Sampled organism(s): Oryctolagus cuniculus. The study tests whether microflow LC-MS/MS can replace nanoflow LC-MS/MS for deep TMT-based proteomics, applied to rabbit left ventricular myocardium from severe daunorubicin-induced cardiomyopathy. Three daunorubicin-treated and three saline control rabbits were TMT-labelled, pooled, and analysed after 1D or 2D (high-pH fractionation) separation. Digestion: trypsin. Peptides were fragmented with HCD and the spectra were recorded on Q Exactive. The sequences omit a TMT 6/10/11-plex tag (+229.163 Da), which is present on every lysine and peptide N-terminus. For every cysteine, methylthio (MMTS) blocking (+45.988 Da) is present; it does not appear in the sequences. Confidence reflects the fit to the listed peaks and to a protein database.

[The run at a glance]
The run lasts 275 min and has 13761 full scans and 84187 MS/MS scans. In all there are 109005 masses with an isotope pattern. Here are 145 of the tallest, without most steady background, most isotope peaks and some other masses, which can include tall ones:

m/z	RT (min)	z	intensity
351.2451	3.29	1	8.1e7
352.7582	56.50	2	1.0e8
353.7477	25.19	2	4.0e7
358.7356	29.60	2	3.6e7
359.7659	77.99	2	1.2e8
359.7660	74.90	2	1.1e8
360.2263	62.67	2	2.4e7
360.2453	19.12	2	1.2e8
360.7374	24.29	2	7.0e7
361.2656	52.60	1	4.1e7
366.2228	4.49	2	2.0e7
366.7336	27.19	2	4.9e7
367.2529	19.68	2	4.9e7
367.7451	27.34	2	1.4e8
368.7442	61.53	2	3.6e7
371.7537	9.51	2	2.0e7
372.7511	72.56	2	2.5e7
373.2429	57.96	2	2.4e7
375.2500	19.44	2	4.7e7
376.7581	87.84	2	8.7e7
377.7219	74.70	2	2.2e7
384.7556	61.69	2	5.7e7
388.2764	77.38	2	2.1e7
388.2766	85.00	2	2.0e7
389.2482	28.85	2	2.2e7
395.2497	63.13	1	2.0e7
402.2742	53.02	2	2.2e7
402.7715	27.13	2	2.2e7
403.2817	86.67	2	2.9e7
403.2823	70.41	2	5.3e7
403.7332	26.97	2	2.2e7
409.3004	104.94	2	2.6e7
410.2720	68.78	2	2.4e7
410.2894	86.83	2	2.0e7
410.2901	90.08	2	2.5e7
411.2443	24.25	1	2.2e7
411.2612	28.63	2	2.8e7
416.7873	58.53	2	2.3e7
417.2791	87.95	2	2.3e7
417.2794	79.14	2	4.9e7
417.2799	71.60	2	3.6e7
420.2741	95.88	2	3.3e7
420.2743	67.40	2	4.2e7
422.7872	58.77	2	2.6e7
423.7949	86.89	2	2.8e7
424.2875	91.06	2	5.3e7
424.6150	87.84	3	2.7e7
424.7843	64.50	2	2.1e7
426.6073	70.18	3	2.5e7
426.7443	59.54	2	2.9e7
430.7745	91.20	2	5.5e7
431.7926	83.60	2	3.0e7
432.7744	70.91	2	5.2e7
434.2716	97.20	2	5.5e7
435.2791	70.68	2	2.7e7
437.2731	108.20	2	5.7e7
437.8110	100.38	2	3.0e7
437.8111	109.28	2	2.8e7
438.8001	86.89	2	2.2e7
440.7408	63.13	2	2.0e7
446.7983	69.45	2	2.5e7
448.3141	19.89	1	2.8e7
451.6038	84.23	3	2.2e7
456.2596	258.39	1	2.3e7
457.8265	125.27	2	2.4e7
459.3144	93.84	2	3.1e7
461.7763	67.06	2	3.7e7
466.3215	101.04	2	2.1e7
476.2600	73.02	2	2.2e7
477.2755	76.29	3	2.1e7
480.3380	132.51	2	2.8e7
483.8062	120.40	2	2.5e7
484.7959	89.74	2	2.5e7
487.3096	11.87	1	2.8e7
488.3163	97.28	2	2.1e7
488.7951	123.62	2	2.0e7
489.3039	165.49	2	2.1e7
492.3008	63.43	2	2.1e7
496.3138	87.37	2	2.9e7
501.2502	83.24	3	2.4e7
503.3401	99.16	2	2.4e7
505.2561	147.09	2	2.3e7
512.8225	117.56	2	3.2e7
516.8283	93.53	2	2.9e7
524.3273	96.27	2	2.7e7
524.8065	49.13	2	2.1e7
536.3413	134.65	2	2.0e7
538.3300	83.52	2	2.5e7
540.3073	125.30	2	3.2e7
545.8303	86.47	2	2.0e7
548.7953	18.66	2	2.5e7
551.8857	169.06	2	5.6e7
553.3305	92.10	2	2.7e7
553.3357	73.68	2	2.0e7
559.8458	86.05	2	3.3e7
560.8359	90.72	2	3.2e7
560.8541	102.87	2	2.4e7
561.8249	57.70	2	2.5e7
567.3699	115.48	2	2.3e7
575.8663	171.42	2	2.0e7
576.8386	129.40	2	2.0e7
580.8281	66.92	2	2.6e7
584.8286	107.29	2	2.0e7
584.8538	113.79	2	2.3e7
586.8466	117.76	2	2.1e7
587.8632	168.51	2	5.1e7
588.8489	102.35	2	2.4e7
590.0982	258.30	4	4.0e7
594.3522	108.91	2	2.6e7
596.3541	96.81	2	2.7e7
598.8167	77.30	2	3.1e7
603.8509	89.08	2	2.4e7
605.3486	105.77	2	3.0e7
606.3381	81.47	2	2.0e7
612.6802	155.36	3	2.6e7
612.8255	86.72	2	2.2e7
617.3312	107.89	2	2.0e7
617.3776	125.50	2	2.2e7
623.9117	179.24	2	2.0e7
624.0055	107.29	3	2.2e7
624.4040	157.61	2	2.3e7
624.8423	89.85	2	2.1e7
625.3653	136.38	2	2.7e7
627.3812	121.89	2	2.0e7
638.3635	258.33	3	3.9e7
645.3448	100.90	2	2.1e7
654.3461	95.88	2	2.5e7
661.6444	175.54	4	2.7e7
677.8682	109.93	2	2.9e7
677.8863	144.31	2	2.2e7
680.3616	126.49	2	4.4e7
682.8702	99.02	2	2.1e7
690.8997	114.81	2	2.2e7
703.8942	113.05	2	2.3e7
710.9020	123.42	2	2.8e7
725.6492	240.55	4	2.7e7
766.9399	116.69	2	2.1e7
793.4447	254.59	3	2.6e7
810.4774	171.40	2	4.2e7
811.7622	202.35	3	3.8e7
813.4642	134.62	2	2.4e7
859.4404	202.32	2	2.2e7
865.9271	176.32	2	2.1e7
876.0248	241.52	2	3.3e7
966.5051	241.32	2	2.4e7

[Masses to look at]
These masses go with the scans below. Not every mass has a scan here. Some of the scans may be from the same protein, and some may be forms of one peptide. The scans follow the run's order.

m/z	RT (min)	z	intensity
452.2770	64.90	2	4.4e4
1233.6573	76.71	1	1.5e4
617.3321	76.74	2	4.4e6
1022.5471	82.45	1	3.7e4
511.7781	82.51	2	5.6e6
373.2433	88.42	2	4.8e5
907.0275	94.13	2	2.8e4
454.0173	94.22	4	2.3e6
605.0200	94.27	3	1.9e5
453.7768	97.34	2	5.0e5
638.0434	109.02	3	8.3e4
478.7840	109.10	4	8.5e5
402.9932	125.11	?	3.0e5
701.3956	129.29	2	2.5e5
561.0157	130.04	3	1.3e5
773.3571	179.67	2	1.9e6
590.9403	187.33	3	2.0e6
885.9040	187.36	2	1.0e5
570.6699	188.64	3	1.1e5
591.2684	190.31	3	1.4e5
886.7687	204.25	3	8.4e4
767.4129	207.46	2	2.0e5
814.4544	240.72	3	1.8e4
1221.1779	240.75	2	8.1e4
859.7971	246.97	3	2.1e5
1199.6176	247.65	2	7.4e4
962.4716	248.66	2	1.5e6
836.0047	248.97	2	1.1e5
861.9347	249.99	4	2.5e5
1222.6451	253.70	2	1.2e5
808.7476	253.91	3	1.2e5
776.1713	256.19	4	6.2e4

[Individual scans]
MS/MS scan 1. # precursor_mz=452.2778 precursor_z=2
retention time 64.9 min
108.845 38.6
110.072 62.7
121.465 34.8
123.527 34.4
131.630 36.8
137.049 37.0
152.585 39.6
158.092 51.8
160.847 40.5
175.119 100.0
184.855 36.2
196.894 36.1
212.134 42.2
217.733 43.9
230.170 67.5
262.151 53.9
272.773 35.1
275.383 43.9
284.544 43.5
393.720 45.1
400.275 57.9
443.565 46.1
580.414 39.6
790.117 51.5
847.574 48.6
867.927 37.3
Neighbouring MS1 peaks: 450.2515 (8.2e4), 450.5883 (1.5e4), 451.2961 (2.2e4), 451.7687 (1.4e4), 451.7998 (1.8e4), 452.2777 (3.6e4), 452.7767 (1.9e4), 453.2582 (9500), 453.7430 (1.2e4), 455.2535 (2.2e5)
Peak annotations: no assignments
Possible sequences: no confident match

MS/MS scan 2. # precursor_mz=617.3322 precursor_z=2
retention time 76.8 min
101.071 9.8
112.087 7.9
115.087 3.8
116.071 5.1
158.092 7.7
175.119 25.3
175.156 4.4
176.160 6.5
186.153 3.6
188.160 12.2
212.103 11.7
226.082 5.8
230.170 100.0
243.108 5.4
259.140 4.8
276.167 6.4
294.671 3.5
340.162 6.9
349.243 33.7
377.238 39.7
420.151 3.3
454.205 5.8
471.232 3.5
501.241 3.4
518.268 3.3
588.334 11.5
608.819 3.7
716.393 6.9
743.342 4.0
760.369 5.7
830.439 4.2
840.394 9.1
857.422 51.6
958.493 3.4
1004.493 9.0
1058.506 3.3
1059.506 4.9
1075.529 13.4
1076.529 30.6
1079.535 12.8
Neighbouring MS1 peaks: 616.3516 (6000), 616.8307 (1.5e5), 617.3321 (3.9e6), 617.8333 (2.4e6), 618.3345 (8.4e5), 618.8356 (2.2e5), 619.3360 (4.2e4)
Peak annotations: 175.119: y1, 276.167: y2, 518.268: y4, 760.369: y6, 857.422: y7, 377.238: b1, 588.334: b3, 716.393: b4, 830.439: b5, 958.493: b6, 158.092: y1-NH3, 259.140: y2-NH3, 501.241: y4-NH3, 743.342: y6-NH3, 840.394: y7-NH3, 349.243: a1, 608.819: precursor-NH3++, 212.103: int. PN, 243.108: int. NQ, 340.162: int. PNQ, 454.205: int. PNQN, 101.071: Q immonium, 112.087: R-NH3 immonium, 230.170: whole tag
Possible sequences:
#1 FPNQNQTR: 99%

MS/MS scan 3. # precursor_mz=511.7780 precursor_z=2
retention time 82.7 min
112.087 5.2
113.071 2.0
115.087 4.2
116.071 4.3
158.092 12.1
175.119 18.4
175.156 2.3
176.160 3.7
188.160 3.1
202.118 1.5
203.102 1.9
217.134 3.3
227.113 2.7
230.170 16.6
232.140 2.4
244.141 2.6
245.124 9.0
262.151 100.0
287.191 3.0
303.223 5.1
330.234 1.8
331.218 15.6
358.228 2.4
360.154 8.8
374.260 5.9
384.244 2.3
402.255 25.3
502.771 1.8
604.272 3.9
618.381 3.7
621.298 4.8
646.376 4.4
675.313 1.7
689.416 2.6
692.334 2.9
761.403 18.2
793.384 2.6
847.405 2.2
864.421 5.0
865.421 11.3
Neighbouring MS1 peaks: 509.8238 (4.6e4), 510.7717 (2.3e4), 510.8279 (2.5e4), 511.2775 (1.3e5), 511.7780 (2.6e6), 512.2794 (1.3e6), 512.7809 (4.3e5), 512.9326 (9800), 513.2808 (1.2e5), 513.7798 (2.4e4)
Peak annotations: 175.119: y1, 262.151: y2, 621.298: y5, 692.334: y6, 331.218: b1, 402.255: b2, 646.376: b4, 761.403: b5, 158.092: y1-NH3, 244.141: y2-H2O, 245.124: y2-NH3, 360.154: y3-NH3, 604.272: y5-NH3, 675.313: y6-NH3, 384.244: b2-H2O, 303.223: a1, 374.260: a2, 618.381: a4, 502.771: precursor-H2O++, 112.087: R-NH3 immonium, 230.170: whole tag
Possible sequences:
#1 TAPFDSR: 99%

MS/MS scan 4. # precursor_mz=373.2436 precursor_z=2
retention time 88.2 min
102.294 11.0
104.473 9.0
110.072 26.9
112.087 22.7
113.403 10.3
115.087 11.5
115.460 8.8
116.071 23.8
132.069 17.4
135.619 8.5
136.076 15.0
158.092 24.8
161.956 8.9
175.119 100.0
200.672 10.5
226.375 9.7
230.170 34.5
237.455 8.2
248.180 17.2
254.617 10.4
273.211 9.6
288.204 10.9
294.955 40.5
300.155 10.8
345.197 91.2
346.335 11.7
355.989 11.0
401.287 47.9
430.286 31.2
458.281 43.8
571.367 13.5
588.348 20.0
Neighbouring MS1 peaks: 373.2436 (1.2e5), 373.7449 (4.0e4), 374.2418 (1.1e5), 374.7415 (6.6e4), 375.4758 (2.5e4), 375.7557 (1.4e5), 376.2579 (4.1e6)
Peak annotations: no assignments
Possible sequences: none found

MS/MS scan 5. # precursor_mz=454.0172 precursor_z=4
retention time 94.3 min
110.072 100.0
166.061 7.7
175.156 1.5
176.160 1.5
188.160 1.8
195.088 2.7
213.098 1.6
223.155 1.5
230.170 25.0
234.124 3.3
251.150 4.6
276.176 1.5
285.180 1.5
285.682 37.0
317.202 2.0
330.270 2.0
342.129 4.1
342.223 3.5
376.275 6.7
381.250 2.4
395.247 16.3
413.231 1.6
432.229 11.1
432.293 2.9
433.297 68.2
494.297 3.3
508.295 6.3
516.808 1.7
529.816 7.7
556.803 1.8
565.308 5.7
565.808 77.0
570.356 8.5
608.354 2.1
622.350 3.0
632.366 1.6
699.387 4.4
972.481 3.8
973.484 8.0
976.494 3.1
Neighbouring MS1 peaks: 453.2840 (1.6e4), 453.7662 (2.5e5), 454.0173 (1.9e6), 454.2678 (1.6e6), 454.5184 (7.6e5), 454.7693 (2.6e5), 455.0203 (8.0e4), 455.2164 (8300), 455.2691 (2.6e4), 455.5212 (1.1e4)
Peak annotations: 376.275: y1, 433.297: y2, 570.356: y3, 285.682: y3++, 342.223: y4++, 317.202: b1, 432.229: b2, 395.247: b3++, 508.295: b5++, 565.808: b6++, 622.350: b7++, 556.803: b6-H2O++, 195.088: int. HG, 223.155: int. IH-CO, 251.150: int. IH, 342.129: int. PED, 699.387: int. DKPE, 110.072: H immonium, 230.170: whole tag
Possible sequences:
#1 SDKPEDIHGK: 99%

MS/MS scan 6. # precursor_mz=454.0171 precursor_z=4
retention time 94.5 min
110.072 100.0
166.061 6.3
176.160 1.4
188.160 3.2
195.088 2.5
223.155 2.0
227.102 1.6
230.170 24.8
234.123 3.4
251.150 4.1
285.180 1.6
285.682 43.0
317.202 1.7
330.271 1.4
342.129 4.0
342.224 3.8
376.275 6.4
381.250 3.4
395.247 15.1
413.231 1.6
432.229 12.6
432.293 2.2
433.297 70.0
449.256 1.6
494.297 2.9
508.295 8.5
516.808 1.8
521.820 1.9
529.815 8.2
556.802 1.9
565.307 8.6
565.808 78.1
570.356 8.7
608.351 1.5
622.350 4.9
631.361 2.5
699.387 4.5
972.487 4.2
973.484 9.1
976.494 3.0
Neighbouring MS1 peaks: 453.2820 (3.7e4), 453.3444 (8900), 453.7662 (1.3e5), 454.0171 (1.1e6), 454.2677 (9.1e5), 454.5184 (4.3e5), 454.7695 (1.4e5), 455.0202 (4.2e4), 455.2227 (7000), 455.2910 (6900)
Same precursor as scan 5 and at about the same time. The peaks in common include that scan's b5++, b6++, b7++, y1, y2, y3, y3++ and y4++.
Peak annotations: 376.275: y1, 433.297: y2, 570.356: y3, 285.682: y3++, 342.224: y4++, 317.202: b1, 432.229: b2, 395.247: b3++, 508.295: b5++, 565.808: b6++, 622.350: b7++, 556.802: b6-H2O++, 195.088: int. HG, 223.155: int. IH-CO, 227.102: int. PE, 251.150: int. IH, 342.129: int. PED, 699.387: int. DKPE, 110.072: H immonium, 230.170: whole tag
Possible sequences:
#1 SDKPEDIHGK: 99%

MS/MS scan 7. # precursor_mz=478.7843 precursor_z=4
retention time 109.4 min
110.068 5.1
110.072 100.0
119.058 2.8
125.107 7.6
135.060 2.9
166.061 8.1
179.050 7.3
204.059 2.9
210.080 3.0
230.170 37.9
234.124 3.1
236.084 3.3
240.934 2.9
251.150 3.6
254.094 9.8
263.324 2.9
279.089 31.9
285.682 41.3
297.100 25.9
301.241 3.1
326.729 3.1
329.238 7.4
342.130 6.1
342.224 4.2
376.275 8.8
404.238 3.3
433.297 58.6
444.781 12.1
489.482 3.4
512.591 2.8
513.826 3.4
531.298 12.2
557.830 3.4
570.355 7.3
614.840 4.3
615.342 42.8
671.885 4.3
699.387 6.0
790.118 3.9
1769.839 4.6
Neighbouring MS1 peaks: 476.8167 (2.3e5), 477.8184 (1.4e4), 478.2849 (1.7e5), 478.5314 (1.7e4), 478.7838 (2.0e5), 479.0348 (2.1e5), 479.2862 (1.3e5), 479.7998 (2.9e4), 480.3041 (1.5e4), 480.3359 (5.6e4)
Relative to scan 5, the neutral mass is about 99.07 Da heavier. Shared peaks include that scan's y1, y2, y3, y3++ and y4++. Shifted by that mass, divided by the ion's charge: that scan's b2 to 531.298 (b3 here), b3++ to 444.781 (b4++ here), b5++ to 557.830 (b6++ here), b6++ to 615.342 (b7++ here), b7++ to 671.885 (b8++ here).
Peak annotations: 376.275: y1, 433.297: y2, 570.355: y3, 285.682: y3++, 342.224: y4++, 329.238: b1, 531.298: b3, 444.781: b4++, 557.830: b6++, 615.342: b7++, 671.885: b8++, 301.241: a1, 251.150: int. IH, 342.130: int. PED, 699.387: int. DKPE, 110.072: H immonium, 230.170: whole tag
Possible sequences:
#1 VSDKPEDIHGK: 99%

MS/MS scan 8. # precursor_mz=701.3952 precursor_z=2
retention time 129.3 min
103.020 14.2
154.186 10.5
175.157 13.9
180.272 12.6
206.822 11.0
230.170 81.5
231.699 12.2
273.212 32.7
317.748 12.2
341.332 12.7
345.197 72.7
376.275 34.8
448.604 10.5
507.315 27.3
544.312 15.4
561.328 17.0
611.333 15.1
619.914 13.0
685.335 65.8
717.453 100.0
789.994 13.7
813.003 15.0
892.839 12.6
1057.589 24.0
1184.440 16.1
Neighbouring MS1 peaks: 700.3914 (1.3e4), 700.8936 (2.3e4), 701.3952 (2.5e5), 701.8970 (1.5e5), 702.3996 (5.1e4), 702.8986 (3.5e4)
Peak annotations: 376.275: y1, 507.315: y2, 717.453: y4, 1057.589: y7, 345.197: b1, 685.335: b4, 230.170: whole tag
Possible sequences:
#1 DPQDPIMK: 95%

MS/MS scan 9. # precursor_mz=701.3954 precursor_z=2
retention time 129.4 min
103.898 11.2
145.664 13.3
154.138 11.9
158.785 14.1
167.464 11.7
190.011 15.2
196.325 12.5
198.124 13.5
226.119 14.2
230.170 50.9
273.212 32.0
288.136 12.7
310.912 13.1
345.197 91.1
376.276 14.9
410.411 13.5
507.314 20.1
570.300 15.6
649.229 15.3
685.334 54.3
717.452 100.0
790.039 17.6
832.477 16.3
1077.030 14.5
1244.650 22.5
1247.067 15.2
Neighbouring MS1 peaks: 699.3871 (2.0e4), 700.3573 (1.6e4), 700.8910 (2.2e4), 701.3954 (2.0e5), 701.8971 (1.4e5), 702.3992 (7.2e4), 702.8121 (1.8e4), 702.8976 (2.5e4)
The same precursor as scan 8 and at about the same time. Shared peaks include scan 8's b1, b4, y1, y2 and y4.
Peak annotations: 376.276: y1, 507.314: y2, 717.452: y4, 832.477: y5, 345.197: b1, 685.334: b4, 198.124: int. PQ-CO, 226.119: int. PQ, 230.170: whole tag
Possible sequences:
#1 DPQDPIMK: 99%

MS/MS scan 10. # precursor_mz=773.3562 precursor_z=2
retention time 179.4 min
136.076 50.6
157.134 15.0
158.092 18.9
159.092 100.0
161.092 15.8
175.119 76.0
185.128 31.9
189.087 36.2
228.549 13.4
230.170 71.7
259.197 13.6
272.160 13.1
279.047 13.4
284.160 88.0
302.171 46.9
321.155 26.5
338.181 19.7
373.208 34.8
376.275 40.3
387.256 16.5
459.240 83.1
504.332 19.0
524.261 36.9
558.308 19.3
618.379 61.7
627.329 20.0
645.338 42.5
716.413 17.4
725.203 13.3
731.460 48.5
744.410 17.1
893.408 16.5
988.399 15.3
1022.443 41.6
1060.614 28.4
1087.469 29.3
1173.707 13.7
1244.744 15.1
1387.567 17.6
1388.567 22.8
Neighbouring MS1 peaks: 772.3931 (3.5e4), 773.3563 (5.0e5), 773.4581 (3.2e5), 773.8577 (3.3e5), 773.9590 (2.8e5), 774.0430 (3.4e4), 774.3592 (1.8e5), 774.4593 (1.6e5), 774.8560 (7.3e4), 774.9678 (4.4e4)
Peak annotations: 175.119: y1, 338.181: y2, 524.261: y3, 988.399: y7, 1087.469: y8, 459.240: b3, 558.308: b4, 645.338: b5, 744.410: b6, 893.408: b7, 1022.443: b8, 158.092: y1-NH3, 321.155: y2-NH3, 627.329: b5-H2O, 259.197: a1, 716.413: a6, 279.047: int. CE, 136.076: Y immonium, 159.092: W immonium, 230.170: whole tag
Possible sequences:
#1 GGDVSVCEWYR: 99%

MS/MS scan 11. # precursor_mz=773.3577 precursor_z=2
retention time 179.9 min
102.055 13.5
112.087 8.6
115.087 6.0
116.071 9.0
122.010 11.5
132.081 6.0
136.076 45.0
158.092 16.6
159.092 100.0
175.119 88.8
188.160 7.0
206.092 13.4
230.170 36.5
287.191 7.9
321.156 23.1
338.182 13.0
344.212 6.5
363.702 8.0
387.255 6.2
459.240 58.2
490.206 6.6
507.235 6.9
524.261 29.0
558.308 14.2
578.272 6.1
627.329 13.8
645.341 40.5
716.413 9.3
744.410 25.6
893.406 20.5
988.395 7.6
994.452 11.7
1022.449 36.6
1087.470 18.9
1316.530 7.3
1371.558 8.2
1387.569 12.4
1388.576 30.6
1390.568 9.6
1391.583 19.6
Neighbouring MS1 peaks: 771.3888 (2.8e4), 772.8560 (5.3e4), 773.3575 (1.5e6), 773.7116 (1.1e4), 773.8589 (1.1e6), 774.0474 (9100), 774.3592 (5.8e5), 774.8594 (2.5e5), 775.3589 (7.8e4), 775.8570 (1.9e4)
The same precursor as scan 10 and at about the same time. Shared peaks include scan 10's b6, b7, b8, y1, y2, y3, y7 and y8.
Peak annotations: 175.119: y1, 338.182: y2, 524.261: y3, 988.395: y7, 1087.470: y8, 287.191: b1, 344.212: b2, 459.240: b3, 558.308: b4, 645.341: b5, 744.410: b6, 893.406: b7, 1022.449: b8, 158.092: y1-NH3, 321.156: y2-NH3, 507.235: y3-NH3, 627.329: b5-H2O, 716.413: a6, 994.452: a8, 102.055: E immonium, 112.087: R-NH3 immonium, 136.076: Y immonium, 159.092: W immonium, 230.170: whole tag
Possible sequences:
#1 GGDVSVCEWYR: 99%

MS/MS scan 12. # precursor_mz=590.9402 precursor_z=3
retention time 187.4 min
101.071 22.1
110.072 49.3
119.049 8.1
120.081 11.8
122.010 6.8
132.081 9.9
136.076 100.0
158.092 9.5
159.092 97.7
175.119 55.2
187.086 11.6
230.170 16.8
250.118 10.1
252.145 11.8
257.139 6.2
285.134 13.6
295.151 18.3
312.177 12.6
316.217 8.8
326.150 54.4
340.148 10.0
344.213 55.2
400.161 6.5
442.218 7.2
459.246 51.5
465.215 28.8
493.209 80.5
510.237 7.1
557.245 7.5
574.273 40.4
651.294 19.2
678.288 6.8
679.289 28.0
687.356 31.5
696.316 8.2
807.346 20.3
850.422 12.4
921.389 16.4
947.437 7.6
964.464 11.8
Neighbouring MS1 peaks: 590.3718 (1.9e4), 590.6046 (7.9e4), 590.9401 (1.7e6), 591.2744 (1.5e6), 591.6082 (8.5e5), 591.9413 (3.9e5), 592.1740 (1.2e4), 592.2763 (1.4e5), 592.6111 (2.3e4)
Peak annotations: 175.119: y1, 312.177: y2, 459.246: y3, 574.273: y4, 687.356: y5, 850.422: y6, 964.464: y7, 344.213: b1, 493.209: b2, 679.289: b3, 807.346: b4, 921.389: b5, 158.092: y1-NH3, 295.151: y2-NH3, 442.218: y3-NH3, 557.245: y4-NH3, 947.437: y7-NH3, 316.217: a1, 465.215: a2, 651.294: a3, 257.139: int. FH-CO, 285.134: int. FH, 400.161: int. DFH, 101.071: Q immonium, 110.072: H immonium, 120.081: F immonium, 136.076: Y immonium, 159.092: W immonium, 230.170: whole tag
Possible sequences:
#1 NCWQNYLDFHR: 99%

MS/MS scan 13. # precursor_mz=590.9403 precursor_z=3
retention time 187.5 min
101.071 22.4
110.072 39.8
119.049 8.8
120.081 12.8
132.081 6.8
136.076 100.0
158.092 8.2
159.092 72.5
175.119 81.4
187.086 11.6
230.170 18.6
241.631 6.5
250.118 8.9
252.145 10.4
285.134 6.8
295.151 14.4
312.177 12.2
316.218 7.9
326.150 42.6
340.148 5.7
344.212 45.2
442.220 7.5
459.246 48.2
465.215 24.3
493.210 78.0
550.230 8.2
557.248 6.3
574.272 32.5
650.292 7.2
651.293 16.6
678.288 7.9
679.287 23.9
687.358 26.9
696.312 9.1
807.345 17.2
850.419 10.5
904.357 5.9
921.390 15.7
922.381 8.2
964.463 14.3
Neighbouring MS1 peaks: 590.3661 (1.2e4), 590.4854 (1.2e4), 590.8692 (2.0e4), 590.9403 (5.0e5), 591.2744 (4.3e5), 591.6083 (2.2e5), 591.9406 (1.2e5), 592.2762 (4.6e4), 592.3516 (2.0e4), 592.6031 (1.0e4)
Same precursor as scan 12 and at about the same time. The peaks in common include that scan's b5, y1, y2, y3, y4, y5, y6 and y7.
Peak annotations: 175.119: y1, 312.177: y2, 459.246: y3, 574.272: y4, 687.358: y5, 850.419: y6, 964.463: y7, 344.212: b1, 493.210: b2, 679.287: b3, 807.345: b4, 921.390: b5, 158.092: y1-NH3, 295.151: y2-NH3, 442.220: y3-NH3, 557.248: y4-NH3, 904.357: b5-NH3, 316.218: a1, 465.215: a2, 651.293: a3, 285.134: int. FH, 101.071: Q immonium, 110.072: H immonium, 120.081: F immonium, 136.076: Y immonium, 159.092: W immonium, 230.170: whole tag
Possible sequences:
#1 NCWQNYLDFHR: 99%

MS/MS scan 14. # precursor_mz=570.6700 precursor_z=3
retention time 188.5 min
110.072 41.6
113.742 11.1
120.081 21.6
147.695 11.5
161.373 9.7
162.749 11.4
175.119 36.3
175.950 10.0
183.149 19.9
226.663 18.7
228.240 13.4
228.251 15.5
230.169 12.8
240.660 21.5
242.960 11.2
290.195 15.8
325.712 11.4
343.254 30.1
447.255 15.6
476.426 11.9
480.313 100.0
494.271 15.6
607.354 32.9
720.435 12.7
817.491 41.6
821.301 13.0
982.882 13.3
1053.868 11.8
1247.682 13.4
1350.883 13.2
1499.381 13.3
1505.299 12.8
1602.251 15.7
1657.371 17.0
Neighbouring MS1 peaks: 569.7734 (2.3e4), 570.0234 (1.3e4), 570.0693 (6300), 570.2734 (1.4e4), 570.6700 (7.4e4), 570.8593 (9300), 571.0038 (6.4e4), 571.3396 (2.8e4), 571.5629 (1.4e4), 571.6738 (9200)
Peak annotations: 175.119: y1, 494.271: y4, 607.354: y5, 720.435: y6, 817.491: y7, 343.254: b1, 480.313: b2, 240.660: b2++, 290.195: b3++, 325.712: b4++, 447.255: b6++, 110.072: H immonium, 120.081: F immonium, 230.169: whole tag
Possible sequences:
#1 LHVANEPILAFTR: 99%

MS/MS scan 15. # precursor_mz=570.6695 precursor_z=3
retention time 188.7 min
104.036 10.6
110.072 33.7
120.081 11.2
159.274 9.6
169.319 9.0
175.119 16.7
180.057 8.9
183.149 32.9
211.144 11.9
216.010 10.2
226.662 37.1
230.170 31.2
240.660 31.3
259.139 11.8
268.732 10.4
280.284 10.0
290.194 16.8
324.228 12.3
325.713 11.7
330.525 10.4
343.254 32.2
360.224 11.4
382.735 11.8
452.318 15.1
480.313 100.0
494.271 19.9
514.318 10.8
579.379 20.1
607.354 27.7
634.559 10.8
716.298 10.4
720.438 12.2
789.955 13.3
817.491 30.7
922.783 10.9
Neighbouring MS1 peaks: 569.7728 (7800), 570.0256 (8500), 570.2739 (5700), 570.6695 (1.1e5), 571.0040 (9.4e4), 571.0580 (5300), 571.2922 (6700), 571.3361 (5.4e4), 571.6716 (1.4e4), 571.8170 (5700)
The same precursor as scan 14 and at about the same time. Shared peaks include scan 14's b2++, b3++, b4++, y1, y4, y5, y6 and y7.
Peak annotations: 175.119: y1, 494.271: y4, 607.354: y5, 720.438: y6, 817.491: y7, 343.254: b1, 480.313: b2, 240.660: b2++, 579.379: b3, 290.194: b3++, 325.713: b4++, 382.735: b5++, 259.139: y2-NH3, 452.318: a2, 183.149: int. PI-CO, 211.144: int. PI, 324.228: int. PIL, 110.072: H immonium, 120.081: F immonium, 230.170: whole tag
Possible sequences:
#1 LHVANEPILAFTR: 99%

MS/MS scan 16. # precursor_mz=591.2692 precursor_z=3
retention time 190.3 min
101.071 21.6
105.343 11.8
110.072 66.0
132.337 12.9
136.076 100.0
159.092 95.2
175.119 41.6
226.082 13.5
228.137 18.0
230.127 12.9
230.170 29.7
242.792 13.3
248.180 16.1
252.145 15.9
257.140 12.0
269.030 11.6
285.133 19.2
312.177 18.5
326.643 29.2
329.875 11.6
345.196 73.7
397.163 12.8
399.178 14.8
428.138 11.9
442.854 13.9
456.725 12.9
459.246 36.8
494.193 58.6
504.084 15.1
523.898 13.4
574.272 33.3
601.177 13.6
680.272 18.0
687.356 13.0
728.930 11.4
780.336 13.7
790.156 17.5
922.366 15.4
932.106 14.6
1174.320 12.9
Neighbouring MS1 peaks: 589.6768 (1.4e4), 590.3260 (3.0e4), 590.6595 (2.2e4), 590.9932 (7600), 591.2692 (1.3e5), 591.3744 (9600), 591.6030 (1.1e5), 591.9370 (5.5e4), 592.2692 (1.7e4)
Compared with scan 13, the neutral mass is about 0.99 Da heavier. Shared peaks include scan 13's y1, y2, y3, y4 and y5. Shifted by that mass: scan 13's b1 to 345.196, b2 to 494.193, b3 to 680.272, b5 to 922.366.
Peak annotations: 175.119: y1, 312.177: y2, 459.246: y3, 230.127: y3++, 574.272: y4, 687.356: y5, 345.196: b1, 494.193: b2, 680.272: b3, 922.366: b5, 257.140: int. FH-CO, 285.133: int. FH, 101.071: Q immonium, 110.072: H immonium, 136.076: Y immonium, 159.092: W immonium, 230.170: whole tag
Possible sequences:
#1 N(deam)CWQNYLDFHR: 99%

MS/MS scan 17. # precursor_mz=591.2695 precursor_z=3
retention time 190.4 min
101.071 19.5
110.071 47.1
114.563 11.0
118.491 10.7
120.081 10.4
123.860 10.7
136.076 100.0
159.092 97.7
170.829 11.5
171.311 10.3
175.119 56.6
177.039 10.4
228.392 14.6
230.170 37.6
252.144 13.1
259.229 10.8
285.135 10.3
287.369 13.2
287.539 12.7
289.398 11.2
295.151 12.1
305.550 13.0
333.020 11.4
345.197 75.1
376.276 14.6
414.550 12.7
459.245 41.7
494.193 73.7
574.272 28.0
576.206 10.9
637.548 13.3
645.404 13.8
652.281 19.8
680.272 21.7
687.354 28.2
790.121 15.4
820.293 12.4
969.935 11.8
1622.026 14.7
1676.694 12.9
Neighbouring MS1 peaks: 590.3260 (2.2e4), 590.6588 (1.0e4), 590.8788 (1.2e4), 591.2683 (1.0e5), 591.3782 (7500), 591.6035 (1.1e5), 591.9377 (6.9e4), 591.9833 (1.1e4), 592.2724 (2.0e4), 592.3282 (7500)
The same precursor as scan 16 and at about the same time. Recurring here: that scan's b1, b2, b3, y1, y3, y4 and y5.
Peak annotations: 175.119: y1, 459.245: y3, 574.272: y4, 687.354: y5, 345.197: b1, 494.193: b2, 680.272: b3, 295.151: y2-NH3, 652.281: a3, 285.135: int. FH, 101.071: Q immonium, 110.071: H immonium, 120.081: F immonium, 136.076: Y immonium, 159.092: W immonium, 230.170: whole tag
Possible sequences:
#1 N(deam)CWQNYLDFHR: 99%

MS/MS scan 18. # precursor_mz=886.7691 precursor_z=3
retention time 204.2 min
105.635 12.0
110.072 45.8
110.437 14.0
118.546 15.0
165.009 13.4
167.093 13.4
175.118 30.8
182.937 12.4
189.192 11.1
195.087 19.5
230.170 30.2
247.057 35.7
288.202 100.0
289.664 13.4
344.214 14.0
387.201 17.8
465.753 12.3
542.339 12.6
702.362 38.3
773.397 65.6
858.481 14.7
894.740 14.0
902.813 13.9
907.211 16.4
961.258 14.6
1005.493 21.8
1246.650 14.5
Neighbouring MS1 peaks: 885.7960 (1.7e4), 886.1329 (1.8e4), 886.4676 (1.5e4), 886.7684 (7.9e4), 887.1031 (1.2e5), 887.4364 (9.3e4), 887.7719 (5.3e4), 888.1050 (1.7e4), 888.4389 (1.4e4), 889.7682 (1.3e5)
Peak annotations: 175.118: y1, 288.202: y2, 1005.493: y8, 344.214: b1, 702.362: b4, 773.397: b5, 167.093: int. GH-CO, 195.087: int. GH, 247.057: int. PC, 387.201: int. VWT, 110.072: H immonium, 230.170: whole tag
Possible sequences:
#1 NQTEAIPCVVGHEEVWTSDIR: 90%

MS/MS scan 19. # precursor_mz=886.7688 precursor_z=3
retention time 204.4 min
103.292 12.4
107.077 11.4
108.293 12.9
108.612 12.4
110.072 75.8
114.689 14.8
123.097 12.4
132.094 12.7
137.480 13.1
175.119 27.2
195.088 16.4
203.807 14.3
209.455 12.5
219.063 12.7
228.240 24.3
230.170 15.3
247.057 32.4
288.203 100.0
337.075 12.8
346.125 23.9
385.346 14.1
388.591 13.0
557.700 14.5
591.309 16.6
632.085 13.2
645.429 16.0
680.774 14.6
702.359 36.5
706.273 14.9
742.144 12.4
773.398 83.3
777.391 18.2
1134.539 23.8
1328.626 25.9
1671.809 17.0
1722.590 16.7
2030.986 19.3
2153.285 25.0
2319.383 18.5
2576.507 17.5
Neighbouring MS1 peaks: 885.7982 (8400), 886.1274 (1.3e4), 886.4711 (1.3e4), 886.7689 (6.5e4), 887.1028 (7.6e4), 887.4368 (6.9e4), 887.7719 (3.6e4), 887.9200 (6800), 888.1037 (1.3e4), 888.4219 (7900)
Same precursor as scan 18 and at about the same time. Recurring here: that scan's b4, b5, y1 and y2.
Peak annotations: 175.119: y1, 288.203: y2, 591.309: y5, 777.391: y6, 1134.539: y9, 1328.626: y11, 702.359: b4, 773.398: b5, 195.088: int. GH, 219.063: int. PC-CO, 247.057: int. PC, 346.125: int. PCV, 110.072: H immonium, 230.170: whole tag
Possible sequences:
#1 NQTEAIPCVVGHEEVWTSDIR: 90%

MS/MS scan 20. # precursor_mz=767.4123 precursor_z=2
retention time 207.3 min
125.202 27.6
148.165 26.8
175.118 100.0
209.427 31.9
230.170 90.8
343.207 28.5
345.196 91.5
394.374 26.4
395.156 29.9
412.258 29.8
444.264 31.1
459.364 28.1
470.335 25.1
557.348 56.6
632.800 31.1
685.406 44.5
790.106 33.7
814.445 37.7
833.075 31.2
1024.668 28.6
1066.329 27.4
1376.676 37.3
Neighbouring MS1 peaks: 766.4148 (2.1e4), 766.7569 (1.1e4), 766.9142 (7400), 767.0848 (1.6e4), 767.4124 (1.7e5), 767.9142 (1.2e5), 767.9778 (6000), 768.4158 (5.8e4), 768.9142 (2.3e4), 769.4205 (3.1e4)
Peak annotations: 175.118: y1, 345.196: b1, 444.264: b2, 557.348: b3, 685.406: b4, 814.445: b5, 230.170: whole tag
Possible sequences:
#1 DVIQEATEMLR: 95%

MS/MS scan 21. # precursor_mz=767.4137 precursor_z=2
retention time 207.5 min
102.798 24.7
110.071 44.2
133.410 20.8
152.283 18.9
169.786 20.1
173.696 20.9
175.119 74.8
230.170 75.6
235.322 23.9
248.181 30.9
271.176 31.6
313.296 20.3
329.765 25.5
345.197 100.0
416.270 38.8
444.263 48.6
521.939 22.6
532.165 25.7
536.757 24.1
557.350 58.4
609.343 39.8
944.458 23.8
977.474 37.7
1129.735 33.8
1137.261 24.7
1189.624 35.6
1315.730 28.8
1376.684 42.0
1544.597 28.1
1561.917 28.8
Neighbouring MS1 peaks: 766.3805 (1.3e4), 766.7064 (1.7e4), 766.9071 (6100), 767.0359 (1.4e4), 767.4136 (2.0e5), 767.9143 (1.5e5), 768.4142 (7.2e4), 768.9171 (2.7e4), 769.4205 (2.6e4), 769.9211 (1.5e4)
The same precursor as scan 20 and at about the same time. The peaks in common include that scan's b1, b2, b3 and y1.
Peak annotations: 175.119: y1, 977.474: y8, 1189.624: y10, 345.197: b1, 444.263: b2, 557.350: b3, 271.176: y2-NH3, 416.270: a2, 230.170: whole tag
Possible sequences:
#1 DVIQEATEMLR: 65%

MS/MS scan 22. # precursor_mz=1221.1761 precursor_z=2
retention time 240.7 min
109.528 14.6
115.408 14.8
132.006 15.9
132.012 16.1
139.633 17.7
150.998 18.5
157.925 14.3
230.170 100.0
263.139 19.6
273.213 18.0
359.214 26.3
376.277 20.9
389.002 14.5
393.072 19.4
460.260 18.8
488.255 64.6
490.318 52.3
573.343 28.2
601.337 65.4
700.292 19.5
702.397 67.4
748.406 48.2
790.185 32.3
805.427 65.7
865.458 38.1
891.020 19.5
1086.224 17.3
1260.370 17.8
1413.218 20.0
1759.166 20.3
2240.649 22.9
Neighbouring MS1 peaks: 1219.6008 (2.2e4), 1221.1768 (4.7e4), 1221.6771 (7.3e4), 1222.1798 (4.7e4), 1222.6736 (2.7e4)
Peak annotations: 376.277: y1, 490.318: y2, 702.397: y4, 865.458: y5, 359.214: b1, 488.255: b2, 601.337: b3, 748.406: b4, 805.427: b5, 460.260: a2, 573.343: a3, 263.139: int. VY, 230.170: whole tag
Possible sequences:
#1 EEIFGPVLTVYVYPDNK: 99%

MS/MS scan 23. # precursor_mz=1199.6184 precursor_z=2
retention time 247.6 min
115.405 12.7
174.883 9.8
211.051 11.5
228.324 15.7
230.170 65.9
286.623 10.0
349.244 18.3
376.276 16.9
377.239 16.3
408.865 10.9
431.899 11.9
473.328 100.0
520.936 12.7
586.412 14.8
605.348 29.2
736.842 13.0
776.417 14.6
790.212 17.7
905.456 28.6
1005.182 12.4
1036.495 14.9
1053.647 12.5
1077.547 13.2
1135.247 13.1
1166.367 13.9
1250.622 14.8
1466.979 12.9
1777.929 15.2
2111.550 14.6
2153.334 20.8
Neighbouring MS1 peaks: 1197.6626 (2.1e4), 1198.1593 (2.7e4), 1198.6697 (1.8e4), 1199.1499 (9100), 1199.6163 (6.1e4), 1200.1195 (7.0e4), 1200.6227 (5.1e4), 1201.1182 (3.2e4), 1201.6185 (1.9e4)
Peak annotations: 376.276: y1, 473.328: y2, 586.412: y3, 377.239: b1, 605.348: b3, 776.417: b5, 905.456: b6, 1036.495: b7, 1250.622: b9, 349.244: a1, 230.170: whole tag
Possible sequences:
#1 FLDGNEMTLADCNLLPK: 99%

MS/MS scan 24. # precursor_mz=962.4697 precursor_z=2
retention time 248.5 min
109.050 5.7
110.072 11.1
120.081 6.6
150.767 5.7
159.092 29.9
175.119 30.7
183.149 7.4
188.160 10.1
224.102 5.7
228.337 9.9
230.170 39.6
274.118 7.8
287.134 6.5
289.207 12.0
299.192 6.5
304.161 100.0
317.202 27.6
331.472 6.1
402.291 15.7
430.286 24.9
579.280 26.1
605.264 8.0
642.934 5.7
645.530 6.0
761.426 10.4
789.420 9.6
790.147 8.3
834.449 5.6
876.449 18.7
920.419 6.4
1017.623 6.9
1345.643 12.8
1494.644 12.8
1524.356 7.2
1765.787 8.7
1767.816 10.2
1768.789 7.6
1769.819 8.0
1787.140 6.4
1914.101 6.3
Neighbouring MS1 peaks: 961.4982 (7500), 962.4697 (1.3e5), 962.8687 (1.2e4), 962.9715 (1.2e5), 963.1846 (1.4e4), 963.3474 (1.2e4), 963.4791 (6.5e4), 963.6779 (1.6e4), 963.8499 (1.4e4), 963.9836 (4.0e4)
Peak annotations: 175.119: y1, 304.161: y2, 605.264: y4, 1345.643: y11, 1494.644: y12, 317.202: b1, 430.286: b2, 579.280: b3, 789.420: b5, 876.449: b6, 287.134: y2-NH3, 289.207: a1, 402.291: a2, 761.426: a5, 274.118: int. SW, 159.092: W immonium, 230.170: whole tag
Possible sequences:
#1 SLCPISWVSAWDER: 99%

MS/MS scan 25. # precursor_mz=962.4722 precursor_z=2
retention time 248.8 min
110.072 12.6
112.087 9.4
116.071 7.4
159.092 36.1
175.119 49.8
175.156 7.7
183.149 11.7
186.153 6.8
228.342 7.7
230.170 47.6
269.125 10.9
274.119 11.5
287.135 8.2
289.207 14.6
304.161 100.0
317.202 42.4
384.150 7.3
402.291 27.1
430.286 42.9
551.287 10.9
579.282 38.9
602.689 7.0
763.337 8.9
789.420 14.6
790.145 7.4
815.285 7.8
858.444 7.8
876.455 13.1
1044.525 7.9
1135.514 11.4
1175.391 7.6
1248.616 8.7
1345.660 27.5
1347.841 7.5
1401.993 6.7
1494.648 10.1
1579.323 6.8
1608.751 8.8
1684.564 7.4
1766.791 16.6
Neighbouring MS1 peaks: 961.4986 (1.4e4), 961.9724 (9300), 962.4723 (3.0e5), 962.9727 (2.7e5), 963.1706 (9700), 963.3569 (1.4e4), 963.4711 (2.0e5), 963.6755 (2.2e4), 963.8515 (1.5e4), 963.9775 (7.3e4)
The same precursor as scan 24 and at about the same time. Shared peaks include that scan's b2, b3, b5, b6, y1, y2, y11 and y12.
Peak annotations: 175.119: y1, 304.161: y2, 763.337: y6, 1135.514: y9, 1345.660: y11, 1494.648: y12, 317.202: b1, 430.286: b2, 579.282: b3, 789.420: b5, 876.455: b6, 287.135: y2-NH3, 858.444: b6-H2O, 1044.525: b7-H2O, 289.207: a1, 402.291: a2, 551.287: a3, 274.119: int. SW, 112.087: R-NH3 immonium, 159.092: W immonium, 230.170: whole tag
Possible sequences:
#1 SLCPISWVSAWDER: 99%

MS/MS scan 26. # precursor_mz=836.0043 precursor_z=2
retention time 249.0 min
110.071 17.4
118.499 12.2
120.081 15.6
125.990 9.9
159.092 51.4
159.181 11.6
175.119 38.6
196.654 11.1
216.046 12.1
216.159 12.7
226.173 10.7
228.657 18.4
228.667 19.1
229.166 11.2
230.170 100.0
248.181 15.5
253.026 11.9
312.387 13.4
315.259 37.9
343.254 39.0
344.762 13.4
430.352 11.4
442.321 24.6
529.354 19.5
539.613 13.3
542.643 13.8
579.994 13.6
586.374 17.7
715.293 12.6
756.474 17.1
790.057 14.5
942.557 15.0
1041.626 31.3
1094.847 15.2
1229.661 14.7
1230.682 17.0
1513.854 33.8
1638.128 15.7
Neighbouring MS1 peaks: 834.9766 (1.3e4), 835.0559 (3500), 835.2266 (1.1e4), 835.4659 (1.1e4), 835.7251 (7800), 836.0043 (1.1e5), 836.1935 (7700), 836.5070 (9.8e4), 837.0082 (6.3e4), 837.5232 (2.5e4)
Peak annotations: 175.119: y1, 1229.661: y11, 343.254: b1, 442.321: b2, 529.354: b3, 586.374: b4, 756.474: b6, 942.557: b7, 1041.626: b8, 315.259: a1, 159.092: W immonium, 230.170: whole tag
Possible sequences:
#1 IVSGLGWVWIVGR: 99%

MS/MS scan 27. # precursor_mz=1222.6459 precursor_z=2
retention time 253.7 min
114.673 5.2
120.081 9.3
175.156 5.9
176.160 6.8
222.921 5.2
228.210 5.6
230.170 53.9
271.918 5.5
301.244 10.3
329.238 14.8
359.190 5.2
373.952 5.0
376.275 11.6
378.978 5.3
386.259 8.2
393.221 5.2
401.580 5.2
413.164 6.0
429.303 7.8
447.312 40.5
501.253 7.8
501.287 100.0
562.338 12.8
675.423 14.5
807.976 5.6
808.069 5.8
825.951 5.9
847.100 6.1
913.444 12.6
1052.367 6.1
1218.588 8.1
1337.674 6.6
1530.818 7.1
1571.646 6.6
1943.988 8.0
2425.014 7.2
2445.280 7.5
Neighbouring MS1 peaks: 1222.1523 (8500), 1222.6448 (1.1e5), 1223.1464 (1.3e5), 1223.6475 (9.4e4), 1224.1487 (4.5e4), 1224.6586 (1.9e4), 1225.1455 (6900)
Peak annotations: 376.275: y1, 447.312: y2, 562.338: y3, 675.423: y4, 1943.988: y16, 329.238: b1, 386.259: b2, 501.287: b3, 913.444: b7, 1218.588: b10, 429.303: y2-H2O, 301.244: a1, 413.164: int. DPAE, 120.081: F immonium, 230.170: whole tag
Possible sequences:
#1 VGDPAEDFGTFFSAVIDAK: 99%

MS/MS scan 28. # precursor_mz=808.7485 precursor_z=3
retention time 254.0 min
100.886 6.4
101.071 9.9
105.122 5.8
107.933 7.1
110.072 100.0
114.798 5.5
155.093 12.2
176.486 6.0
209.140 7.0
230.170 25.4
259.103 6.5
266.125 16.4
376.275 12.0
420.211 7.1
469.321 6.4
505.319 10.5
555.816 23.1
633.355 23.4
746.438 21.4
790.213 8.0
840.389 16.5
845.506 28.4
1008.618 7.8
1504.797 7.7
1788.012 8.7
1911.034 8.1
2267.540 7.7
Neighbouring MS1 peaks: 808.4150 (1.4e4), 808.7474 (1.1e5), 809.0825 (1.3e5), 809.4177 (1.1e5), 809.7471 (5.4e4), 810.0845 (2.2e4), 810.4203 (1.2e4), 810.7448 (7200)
Peak annotations: 376.275: y1, 505.319: y2, 840.389: y4, 633.355: b3, 746.438: b4, 845.506: b5, 555.816: b7++, 266.125: int. HQ, 101.071: Q immonium, 110.072: H immonium, 230.170: whole tag
Possible sequences:
#1 FQQLVHQMTELCWEK: 99%

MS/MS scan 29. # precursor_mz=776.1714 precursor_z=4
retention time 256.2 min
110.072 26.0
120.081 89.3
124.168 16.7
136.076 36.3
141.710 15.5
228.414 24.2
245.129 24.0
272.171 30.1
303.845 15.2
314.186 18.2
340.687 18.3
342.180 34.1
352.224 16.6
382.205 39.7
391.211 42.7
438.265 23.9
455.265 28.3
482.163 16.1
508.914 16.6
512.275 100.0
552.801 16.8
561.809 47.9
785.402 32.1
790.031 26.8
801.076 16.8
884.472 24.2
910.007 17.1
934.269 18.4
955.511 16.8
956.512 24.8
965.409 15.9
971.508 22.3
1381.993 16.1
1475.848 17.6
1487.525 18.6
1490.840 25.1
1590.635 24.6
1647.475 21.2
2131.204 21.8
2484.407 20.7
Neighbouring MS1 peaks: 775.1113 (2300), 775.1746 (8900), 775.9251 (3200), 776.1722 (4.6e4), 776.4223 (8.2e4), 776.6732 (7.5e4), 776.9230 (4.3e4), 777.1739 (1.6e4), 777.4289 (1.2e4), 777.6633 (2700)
Peak annotations: 272.171: y2, 785.402: y7, 884.472: y8, 955.511: y9, 438.265: b2, 340.687: b4++, 391.211: b5++, 512.275: b7++, 561.809: b8++, 382.205: b5-H2O++, 552.801: b8-H2O++, 245.129: int. PF, 342.180: int. PPF, 455.265: int. PPFL, 110.072: H immonium, 120.081: F immonium, 136.076: Y immonium
Possible sequences:
#1 AHQNTLEVYPPFLFFLAVGGVYHPR: 90%

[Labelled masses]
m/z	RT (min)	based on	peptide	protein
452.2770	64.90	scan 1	not assigned	-
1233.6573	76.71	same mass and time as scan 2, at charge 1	FPNQNQTR	UPK1A
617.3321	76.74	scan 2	FPNQNQTR	UPK1A
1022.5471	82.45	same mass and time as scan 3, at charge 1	TAPFDSR	UPK1A
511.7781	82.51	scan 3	TAPFDSR	UPK1A
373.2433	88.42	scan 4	not assigned	-
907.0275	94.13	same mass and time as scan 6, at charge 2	SDKPEDIHGK	ATPase inhibitor, mitochondrial (G1TES2)
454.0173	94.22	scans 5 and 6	SDKPEDIHGK	ATPase inhibitor, mitochondrial (G1TES2)
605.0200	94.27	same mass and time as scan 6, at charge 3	SDKPEDIHGK	ATPase inhibitor, mitochondrial (G1TES2)
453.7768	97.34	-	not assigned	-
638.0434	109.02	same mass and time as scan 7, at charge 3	VSDKPEDIHGK	ATPase inhibitor, mitochondrial (G1TES2)
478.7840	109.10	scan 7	VSDKPEDIHGK	ATPase inhibitor, mitochondrial (G1TES2)
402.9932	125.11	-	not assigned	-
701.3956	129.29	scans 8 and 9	DPQDPIMK	ALDH4A1
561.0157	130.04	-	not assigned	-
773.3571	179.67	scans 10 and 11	GGDVSVCEWYR	UPK1A
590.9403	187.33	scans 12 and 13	NCWQNYLDFHR	UPK1A
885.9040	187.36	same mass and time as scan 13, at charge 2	NCWQNYLDFHR	UPK1A
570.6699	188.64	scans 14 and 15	LHVANEPILAFTR	ALDH4A1
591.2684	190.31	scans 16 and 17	N(deam)CWQNYLDFHR	UPK1A
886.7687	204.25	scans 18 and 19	NQTEAIPCVVGHEEVWTSDIR	ALDH4A1
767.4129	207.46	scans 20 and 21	DVIQEATEMLR	ALDH4A1
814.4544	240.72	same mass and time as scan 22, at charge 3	EEIFGPVLTVYVYPDNK	ALDH4A1
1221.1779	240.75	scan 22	EEIFGPVLTVYVYPDNK	ALDH4A1
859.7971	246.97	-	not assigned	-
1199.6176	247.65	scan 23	FLDGNEMTLADCNLLPK	CLIC4
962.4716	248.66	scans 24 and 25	SLCPISWVSAWDER	UPK1A
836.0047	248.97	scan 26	IVSGLGWVWIVGR	MGST3
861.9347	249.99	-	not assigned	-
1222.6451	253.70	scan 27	VGDPAEDFGTFFSAVIDAK	ALDH4A1
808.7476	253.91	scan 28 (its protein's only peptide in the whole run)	FQQLVHQMTELCWEK	TIMM8A (rests on one peptide)
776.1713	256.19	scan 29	AHQNTLEVYPPFLFFLAVGGVYHPR	MGST3

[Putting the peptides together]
- Scans 2, 3, 10, 11, 12, 13, 16, 17, 24 and 25: 5 peptides of Cytochrome c oxidase subunit (UPK1A, G1SXI9). These scans cover residues 14-39, 48-58 and 63-76 of its 86 residues.
- Scans 5, 6 and 7: 2 peptides of ATPase inhibitor, mitochondrial (G1TES2). These scans cover residues 68-78 of its 148 residues.
- Scans 8, 9, 14, 15, 18, 19, 20, 22 and 27: 6 peptides of Multifunctional fusion protein (ALDH4A1, G1T970). These scans cover residues 77-89, 106-126, 424-442, 485-509 and 535-545 of its 610 residues. Scan 21 may belong here too.
- Scans 26 and 29: 2 peptides of Glutathione S-transferase 3, mitochondrial (MGST3, A0A5F9DVT4). These scans cover residues 80-117 of its 172 residues.